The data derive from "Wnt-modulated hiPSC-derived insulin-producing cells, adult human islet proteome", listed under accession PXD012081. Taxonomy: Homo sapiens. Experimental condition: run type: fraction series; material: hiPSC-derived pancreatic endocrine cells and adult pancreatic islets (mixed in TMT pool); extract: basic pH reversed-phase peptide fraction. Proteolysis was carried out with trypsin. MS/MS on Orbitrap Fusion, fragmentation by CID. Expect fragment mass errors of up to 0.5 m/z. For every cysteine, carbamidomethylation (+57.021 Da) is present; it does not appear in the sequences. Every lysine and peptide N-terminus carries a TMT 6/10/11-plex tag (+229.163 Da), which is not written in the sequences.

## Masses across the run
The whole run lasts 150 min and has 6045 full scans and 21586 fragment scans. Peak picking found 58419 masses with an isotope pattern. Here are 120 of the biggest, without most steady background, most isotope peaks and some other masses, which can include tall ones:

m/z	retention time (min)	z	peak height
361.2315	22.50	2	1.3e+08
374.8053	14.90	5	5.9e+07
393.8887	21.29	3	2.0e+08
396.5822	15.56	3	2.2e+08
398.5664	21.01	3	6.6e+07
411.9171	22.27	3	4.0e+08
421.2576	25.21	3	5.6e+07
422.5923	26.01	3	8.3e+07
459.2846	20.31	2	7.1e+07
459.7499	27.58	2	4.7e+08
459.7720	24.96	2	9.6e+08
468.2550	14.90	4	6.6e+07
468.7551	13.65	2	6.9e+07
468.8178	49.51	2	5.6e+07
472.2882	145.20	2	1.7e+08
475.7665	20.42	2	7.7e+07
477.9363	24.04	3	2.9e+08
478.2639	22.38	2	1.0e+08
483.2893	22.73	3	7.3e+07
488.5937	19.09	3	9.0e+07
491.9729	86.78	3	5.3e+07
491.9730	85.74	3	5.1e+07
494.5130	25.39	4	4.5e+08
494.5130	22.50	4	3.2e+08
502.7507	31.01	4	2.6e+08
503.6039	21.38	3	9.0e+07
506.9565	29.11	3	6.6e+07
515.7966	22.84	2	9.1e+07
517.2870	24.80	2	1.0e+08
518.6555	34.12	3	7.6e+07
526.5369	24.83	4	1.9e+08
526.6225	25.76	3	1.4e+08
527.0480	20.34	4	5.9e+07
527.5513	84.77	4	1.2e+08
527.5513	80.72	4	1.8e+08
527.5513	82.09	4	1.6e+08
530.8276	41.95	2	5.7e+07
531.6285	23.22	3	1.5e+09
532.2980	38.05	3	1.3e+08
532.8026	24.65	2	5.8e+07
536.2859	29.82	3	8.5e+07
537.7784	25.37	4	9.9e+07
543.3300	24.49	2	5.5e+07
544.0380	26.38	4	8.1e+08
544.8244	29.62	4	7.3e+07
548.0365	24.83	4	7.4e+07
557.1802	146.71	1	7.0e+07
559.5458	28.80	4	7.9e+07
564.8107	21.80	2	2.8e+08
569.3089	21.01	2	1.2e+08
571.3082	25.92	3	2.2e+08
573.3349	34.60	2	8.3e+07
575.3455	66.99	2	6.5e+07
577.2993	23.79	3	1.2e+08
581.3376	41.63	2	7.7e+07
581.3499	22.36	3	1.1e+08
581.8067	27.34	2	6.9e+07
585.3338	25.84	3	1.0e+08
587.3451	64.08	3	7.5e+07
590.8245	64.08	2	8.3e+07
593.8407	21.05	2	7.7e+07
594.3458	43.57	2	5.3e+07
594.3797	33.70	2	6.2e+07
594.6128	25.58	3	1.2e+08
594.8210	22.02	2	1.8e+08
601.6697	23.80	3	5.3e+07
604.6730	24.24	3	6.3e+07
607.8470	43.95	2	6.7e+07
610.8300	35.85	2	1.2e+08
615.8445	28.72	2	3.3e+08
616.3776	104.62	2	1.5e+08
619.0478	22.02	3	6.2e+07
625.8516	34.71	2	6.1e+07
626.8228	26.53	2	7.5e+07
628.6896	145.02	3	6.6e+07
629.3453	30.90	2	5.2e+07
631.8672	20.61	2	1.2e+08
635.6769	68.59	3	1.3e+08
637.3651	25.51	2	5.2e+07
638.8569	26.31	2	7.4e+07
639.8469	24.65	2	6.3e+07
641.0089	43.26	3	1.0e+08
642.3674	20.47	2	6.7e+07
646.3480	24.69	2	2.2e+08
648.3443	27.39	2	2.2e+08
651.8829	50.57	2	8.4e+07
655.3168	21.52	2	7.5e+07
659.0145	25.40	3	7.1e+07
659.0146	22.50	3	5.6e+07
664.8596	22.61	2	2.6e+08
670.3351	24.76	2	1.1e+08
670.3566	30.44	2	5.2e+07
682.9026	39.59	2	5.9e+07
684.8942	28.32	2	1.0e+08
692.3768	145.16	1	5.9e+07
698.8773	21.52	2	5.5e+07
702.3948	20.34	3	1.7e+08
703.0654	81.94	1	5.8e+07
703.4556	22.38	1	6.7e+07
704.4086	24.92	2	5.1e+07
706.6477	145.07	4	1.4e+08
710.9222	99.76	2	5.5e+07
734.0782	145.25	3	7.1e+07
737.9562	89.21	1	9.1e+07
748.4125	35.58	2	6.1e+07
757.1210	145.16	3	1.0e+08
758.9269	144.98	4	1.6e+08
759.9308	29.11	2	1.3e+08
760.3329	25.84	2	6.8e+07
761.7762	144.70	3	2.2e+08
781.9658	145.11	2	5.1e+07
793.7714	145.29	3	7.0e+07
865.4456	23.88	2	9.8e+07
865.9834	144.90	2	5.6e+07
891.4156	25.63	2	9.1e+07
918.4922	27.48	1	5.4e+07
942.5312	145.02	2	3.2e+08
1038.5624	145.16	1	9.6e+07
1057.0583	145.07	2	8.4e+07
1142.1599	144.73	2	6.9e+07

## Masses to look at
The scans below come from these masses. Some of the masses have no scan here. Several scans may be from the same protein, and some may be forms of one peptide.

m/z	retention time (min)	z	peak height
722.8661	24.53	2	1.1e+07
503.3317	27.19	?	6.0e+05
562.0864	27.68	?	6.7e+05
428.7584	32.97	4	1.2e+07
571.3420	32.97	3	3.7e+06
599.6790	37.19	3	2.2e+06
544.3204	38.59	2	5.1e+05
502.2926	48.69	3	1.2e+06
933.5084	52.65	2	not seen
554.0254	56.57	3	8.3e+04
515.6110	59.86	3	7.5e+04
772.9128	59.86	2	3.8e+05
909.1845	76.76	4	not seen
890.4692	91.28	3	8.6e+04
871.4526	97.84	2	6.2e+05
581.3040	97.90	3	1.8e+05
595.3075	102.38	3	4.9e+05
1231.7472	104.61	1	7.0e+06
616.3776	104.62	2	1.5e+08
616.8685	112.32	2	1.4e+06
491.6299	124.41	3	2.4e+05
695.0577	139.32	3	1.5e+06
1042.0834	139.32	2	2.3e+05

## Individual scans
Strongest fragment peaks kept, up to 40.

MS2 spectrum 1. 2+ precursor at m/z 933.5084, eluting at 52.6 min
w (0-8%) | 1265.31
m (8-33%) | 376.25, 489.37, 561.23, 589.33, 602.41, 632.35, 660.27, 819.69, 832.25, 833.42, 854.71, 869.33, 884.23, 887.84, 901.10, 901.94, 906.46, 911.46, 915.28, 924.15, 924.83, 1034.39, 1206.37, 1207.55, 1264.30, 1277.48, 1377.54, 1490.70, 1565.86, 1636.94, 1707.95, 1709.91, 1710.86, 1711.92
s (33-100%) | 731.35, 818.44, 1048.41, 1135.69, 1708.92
Leading candidate: ACQAATTDSELLK (0.99)
Protein: Talin-2 (TLN2, Q9Y4G6)
Peak labels: 376.25: y(1); 489.37: y(2); 561.23: a(3); 589.33: b(3); 602.41: y(3); 632.35: a(4); 660.27: b(4); 731.35: b(5) or y(4); 818.44: y(5); 832.25: b(6); 833.42: b(6) iso1; 915.28: b(7)-18 or y(6)-18; 1034.39: y(7); 1048.41: b(8); 1135.69: y(8); 1206.37: y(9); 1207.55: y(9) iso1; 1264.30: b(10); 1265.31: b(10) iso1; 1277.48: y(10); 1377.54: b(11); 1490.70: b(12); 1565.86: y(12)

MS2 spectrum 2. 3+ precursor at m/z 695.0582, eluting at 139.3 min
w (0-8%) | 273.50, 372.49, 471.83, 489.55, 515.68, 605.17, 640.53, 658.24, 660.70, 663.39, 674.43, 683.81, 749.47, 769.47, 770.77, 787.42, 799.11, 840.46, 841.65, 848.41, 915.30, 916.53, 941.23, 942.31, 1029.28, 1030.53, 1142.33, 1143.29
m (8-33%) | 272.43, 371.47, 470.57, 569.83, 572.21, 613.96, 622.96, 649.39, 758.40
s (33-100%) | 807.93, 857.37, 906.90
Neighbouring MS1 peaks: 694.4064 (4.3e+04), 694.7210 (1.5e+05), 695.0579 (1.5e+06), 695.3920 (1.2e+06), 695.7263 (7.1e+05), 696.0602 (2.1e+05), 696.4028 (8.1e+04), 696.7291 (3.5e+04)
Leading candidate: TVN(deam)ELQNLTAAEVVVPR (0.90)
Protein: Insulin-like growth factor 2 mRNA-binding protein 1 (IGF2BP1, Q9NZI8)
Peak labels: 272.43: y(2); 371.47: y(3); 372.49: y(3) iso1; 470.57: y(4); 572.21: b(8)^2; 658.24: b(10)^2; 674.43: b(4); 758.40: b(12)^2; 787.42: b(5); 807.93: b(13)^2; 840.46: y(8); 841.65: y(8) iso1; 857.37: b(14)^2; 906.90: b(15)^2

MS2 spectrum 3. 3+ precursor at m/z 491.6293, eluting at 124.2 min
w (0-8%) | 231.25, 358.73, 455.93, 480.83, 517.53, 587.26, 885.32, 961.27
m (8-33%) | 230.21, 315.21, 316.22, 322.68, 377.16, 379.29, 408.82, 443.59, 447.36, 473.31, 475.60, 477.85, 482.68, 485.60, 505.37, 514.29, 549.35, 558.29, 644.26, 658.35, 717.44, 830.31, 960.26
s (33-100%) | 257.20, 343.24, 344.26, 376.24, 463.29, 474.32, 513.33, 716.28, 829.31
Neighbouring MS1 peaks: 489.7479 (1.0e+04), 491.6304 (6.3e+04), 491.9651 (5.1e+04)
Leading candidate: MILEIMHK (0.99)
Protein: Insulin-like growth factor 2 mRNA-binding protein 1 (IGF2BP1, Q9NZI8)
Peak labels: 257.20: y(2)^2; 322.68: y(3)^2; 358.73: b(4)^2; 376.24: y(1); 377.16: y(1) iso1; 379.29: y(4)^2; 443.59: y(5)^2; 474.32: b(2); 480.83: b(6)^2; 485.60: precursor-18^3; 513.33: y(2); 514.29: y(2) iso1; 549.35: b(7)^2; 587.26: b(3); 644.26: y(3); 716.28: b(4); 717.44: b(4) iso1; 829.31: b(5); 830.31: b(5) iso1; 960.26: b(6); 961.27: b(6) iso1

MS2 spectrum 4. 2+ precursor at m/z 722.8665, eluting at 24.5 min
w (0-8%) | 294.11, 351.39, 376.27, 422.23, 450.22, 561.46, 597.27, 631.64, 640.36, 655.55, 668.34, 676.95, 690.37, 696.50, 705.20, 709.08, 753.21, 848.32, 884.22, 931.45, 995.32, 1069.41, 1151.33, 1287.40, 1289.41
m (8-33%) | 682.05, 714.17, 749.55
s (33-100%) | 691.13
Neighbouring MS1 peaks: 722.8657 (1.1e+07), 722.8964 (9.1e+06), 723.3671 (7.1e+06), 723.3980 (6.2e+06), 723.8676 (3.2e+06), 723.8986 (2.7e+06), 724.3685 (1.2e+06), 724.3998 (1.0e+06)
Leading candidate: no peptide assigned

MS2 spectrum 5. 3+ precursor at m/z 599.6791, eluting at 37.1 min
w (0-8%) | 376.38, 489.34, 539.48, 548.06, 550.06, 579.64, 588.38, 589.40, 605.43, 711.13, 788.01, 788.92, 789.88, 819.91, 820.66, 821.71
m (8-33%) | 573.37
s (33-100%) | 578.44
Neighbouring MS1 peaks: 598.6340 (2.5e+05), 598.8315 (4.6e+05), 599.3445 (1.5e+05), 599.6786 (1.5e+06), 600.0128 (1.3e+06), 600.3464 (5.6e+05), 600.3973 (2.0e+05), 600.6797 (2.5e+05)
Leading candidate: M(ox)ACKEDVLK (0.90)
Protein: Golgi apparatus protein 1 (GLG1, Q92896)
Peak labels: 588.38: y(3); 589.40: y(3) iso1; 711.13: y(8)^2

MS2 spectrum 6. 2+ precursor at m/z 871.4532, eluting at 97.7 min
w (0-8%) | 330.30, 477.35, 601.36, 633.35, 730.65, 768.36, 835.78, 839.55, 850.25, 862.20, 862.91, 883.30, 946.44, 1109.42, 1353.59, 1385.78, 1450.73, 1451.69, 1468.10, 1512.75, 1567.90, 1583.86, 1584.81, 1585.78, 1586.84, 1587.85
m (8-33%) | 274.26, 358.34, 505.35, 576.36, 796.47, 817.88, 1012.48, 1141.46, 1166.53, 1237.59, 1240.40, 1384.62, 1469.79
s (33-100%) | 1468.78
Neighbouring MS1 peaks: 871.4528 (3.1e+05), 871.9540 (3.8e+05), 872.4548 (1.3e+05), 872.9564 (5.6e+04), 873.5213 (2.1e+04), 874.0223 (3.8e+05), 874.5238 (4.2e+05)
Leading candidate: QFAGYSEEVLDVR (0.99)
Protein: Transducin beta-like protein 3 (TBL3, Q12788)
Peak labels: 274.26: y(2); 330.30: a(1); 358.34: b(1); 477.35: a(2); 505.35: b(2); 576.36: b(3); 601.36: y(5); 633.35: b(4); 730.65: y(6); 768.36: a(5); 796.47: b(5); 883.30: b(6); 946.44: y(8); 1012.48: b(7); 1109.42: y(9); 1141.46: b(8); 1166.53: y(10); 1237.59: y(11); 1240.40: b(9); 1353.59: b(10); 1384.62: y(12); 1385.78: y(12) iso1; 1450.73: b(11)-18; 1451.69: b(11)-17; 1468.78: b(11); 1469.79: b(11) iso1; 1567.90: b(12)

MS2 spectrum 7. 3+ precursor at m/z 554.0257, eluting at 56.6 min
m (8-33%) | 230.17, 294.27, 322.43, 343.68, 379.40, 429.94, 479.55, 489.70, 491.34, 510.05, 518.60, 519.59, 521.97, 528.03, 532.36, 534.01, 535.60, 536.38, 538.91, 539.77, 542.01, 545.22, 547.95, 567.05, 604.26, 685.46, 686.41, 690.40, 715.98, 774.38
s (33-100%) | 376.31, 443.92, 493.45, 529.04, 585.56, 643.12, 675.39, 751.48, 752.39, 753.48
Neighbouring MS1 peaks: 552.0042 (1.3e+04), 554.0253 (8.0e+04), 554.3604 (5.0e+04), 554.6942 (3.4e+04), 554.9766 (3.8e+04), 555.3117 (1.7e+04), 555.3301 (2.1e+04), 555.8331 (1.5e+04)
Leading candidate: KVAEVALDK (0.99)
Protein: Thialysine N-epsilon-acetyltransferase (SAT2, Q96F10)
Peak labels: 294.27: b(1)^2; 343.68: b(2)^2; 376.31: y(1); 379.40: b(3)^2 or y(5)-17^2; 443.92: b(4)^2; 491.34: y(2); 493.45: b(5)^2; 529.04: b(6)^2; 547.95: precursor-18^3; 585.56: b(7)^2; 604.26: y(3); 643.12: b(8)^2; 675.39: y(4); 686.41: b(2); 774.38: y(5)

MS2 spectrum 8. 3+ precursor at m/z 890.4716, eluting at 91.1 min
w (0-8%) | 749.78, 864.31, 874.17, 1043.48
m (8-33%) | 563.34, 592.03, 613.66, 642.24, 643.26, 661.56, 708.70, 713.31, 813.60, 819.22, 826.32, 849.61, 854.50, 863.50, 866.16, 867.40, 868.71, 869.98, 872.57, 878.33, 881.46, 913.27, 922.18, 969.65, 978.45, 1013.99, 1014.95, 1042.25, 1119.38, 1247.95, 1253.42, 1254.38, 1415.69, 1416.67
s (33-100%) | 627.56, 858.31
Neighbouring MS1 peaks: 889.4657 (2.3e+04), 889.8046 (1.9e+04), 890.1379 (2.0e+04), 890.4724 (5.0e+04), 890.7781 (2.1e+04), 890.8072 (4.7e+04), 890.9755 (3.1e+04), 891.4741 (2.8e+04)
Leading candidate: RQQQLAGNGAPFEESLAPLQER isolated at M+1 (0.99)
Protein: Signal transducer and activator of transcription 6 (STAT6, P42226)
Peak labels: 563.34: b(8)^2; 627.56: b(10)^2; 642.24: y(5) or b(3); 708.70: y(12)^2; 713.31: y(6); 749.78: b(12)^2; 826.32: y(7); 858.31: y(16)^2; 878.33: b(14)^2; 922.18: b(15)^2; 978.45: b(16)^2; 1013.99: y(19)^2 or b(17)^2; 1119.38: b(19)^2; 1247.95: b(21)^2; 1253.42: b(10); 1254.38: b(10) iso1; 1415.69: y(12); 1416.67: y(12) iso1

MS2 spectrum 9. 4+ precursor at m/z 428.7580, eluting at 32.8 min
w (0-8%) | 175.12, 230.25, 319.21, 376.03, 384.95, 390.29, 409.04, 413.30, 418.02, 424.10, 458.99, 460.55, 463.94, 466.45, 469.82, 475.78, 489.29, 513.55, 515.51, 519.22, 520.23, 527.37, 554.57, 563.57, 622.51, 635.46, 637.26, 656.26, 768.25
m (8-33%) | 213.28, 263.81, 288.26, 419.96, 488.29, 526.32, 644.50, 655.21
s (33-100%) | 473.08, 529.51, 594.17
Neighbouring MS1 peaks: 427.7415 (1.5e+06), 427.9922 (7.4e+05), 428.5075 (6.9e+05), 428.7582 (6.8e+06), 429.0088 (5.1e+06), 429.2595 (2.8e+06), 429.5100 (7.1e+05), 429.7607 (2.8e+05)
Leading candidate: EEVKLETHIR (0.99)
Protein: Insulin-like growth factor 2 mRNA-binding protein 1 (IGF2BP1, Q9NZI8)
Peak labels: 175.12: y(1); 213.28: y(3)^2 or y(5)-18^3; 263.81: y(4)^2; 288.26: y(2); 384.95: y(6)^2; 473.08: b(4)^2; 488.29: b(2); 489.29: b(2) iso1; 526.32: y(4); 527.37: y(4) iso1; 529.51: b(5)^2; 563.57: y(7)^2; 594.17: b(6)^2; 644.50: b(7)^2; 655.21: y(5); 656.26: y(5) iso1

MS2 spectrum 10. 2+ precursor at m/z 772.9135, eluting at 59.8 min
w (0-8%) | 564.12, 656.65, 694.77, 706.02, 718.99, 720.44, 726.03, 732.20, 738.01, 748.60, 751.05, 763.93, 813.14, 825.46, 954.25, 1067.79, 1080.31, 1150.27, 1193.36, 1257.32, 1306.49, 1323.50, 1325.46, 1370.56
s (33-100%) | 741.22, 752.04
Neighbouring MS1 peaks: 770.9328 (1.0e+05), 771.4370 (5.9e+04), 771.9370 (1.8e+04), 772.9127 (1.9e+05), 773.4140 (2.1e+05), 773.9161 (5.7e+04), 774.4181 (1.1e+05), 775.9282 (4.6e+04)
Leading candidate: TM(ox)LESSSYLIR (0.90)
Protein: Talin-2 (TLN2, Q9Y4G6)
Peak labels: 825.46: y(7)

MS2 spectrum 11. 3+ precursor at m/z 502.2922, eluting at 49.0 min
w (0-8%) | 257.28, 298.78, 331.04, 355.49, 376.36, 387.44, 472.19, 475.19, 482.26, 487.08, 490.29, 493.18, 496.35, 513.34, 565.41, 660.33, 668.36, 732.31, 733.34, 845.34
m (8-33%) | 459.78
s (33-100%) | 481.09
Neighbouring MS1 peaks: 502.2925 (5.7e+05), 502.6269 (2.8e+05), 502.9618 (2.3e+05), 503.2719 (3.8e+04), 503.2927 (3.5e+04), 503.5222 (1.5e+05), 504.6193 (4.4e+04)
Against scan 3, the neutral mass is about 31.99 Da heavier. The peaks in common include scan 3's y(1), y(2) and y(2)^2.
Leading candidate: M(ox)ILEIM(ox)HK (0.99)
Protein: Insulin-like growth factor 2 mRNA-binding protein 1 (IGF2BP1, Q9NZI8)
Peak labels: 257.28: y(2)^2; 376.36: y(1); 387.44: y(4)^2; 490.29: b(2); 513.34: y(2); 732.31: b(4); 733.34: b(4) iso1; 845.34: b(5)

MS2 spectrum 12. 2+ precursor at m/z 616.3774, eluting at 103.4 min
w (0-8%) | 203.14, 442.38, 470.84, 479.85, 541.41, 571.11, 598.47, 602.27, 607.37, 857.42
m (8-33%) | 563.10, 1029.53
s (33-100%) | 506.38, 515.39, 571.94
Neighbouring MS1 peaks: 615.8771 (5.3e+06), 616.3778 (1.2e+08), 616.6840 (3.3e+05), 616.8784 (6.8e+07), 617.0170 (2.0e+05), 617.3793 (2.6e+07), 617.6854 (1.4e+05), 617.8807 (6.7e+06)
Leading candidate: LVVSTQTALA (0.90)
Protein: Albumin (ALB, P02769, Bos taurus), a common contaminant
Peak labels: 203.14: y(2); 442.38: b(2); 541.41: b(3); 607.37: precursor-18^2; 857.42: b(6); 1029.53: b(8)

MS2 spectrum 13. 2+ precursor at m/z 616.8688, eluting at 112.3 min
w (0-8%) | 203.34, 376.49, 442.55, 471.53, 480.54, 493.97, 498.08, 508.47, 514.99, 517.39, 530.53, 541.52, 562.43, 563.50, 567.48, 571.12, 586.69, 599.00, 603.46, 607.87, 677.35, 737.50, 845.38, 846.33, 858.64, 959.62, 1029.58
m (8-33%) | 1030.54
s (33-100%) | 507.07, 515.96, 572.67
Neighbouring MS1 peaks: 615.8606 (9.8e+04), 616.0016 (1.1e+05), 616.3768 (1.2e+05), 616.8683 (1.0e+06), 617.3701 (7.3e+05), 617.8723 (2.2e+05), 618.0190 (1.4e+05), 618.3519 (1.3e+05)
Leading candidate: LVVSTQ(deam)TALA (0.85)
Protein: Albumin (ALB, P02769, Bos taurus), a common contaminant
Peak labels: 203.34: y(2); 541.52: b(3); 858.64: b(6); 1030.54: b(8)

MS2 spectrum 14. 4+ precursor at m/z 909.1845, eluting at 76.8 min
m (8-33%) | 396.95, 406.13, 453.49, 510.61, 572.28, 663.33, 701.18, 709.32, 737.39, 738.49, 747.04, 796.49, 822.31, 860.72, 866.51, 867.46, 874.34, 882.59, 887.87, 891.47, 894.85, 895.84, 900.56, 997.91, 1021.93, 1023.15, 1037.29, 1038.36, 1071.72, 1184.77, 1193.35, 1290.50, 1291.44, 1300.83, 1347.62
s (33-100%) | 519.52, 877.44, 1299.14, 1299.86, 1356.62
Leading candidate: SLAAHTLNPDQDVSQWTTADNDEGHGNNQLR (0.90)
Protein: Serine/threonine-protein kinase SMG1 (SMG1, Q96Q15)
Peak labels: 406.13: b(6)^2; 519.52: b(8)^2; 572.28: b(4); 701.18: y(6); 709.32: b(5); 747.04: b(12)^2; 796.49: b(13)^2; 866.51: y(23)^3; 877.44: y(8)-18; 1021.93: y(18)^2; 1071.72: y(19)^2; 1193.35: y(21)^2; 1299.14: y(23)^2

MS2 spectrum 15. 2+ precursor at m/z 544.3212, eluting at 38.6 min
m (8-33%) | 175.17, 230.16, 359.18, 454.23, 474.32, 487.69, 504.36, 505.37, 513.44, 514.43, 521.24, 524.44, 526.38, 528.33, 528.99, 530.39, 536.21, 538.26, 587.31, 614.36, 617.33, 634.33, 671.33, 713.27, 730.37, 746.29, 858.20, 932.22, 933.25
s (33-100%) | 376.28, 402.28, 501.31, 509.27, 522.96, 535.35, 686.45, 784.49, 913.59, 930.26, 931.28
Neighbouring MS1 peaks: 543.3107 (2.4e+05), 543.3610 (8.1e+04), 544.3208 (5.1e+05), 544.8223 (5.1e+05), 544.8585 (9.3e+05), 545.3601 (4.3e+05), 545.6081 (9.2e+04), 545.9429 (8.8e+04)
Leading candidate: GDVIGLER (0.99)
Protein: Intraflagellar transport protein 172 homolog (IFT172, Q9UG01)
Peak labels: 175.17: y(1); 402.28: b(2); 474.32: y(4); 501.31: b(3); 535.35: precursor-18^2; 587.31: y(5); 614.36: b(4); 671.33: b(5); 686.45: y(6); 784.49: b(6); 913.59: b(7)

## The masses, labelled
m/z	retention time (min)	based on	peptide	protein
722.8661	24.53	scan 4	unassigned	-
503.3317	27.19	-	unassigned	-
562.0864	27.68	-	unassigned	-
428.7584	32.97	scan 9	EEVKLETHIR	IGF2BP1
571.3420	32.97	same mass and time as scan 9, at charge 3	EEVKLETHIR	IGF2BP1
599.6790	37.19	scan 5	M(ox)ACKEDVLK	GLG1
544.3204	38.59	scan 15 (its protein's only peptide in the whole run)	GDVIGLER	IFT172 (rests on one peptide)
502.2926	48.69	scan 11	M(ox)ILEIM(ox)HK	IGF2BP1
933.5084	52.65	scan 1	ACQAATTDSELLK	TLN2
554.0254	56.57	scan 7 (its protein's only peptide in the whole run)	KVAEVALDK	SAT2 (rests on one peptide)
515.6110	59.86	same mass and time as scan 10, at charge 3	TM(ox)LESSSYLIR	TLN2
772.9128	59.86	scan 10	TM(ox)LESSSYLIR	TLN2
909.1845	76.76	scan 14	SLAAHTLNPDQDVSQWTTADNDEGHGNNQLR	SMG1
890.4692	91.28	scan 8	RQQQLAGNGAPFEESLAPLQER isolated at M+1	STAT6
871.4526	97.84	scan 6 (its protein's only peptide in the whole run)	QFAGYSEEVLDVR	TBL3 (rests on one peptide)
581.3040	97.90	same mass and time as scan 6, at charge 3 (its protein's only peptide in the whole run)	QFAGYSEEVLDVR	TBL3 (rests on one peptide)
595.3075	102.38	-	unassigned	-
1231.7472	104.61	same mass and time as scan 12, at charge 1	LVVSTQTALA	ALB of Bos taurus, a contaminant
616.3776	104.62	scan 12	LVVSTQTALA	ALB of Bos taurus, a contaminant
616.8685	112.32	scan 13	LVVSTQ(deam)TALA	ALB of Bos taurus, a contaminant
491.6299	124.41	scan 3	MILEIMHK	IGF2BP1
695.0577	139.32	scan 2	TVN(deam)ELQNLTAAEVVVPR	IGF2BP1
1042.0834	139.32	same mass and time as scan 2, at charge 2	TVN(deam)ELQNLTAAEVVVPR	IGF2BP1

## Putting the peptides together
- Scans 1 and 10: 2 peptides of Talin-2 (TLN2, Q9Y4G6). These scans cover residues 756-768 and 1607-1617 of its 2542 residues.
- Scans 2, 3, 9 and 11: 3 peptides of Insulin-like growth factor 2 mRNA-binding protein 1 (IGF2BP1, Q9NZI8). These scans cover residues 259-266, 484-493 and 509-525 of its 577 residues.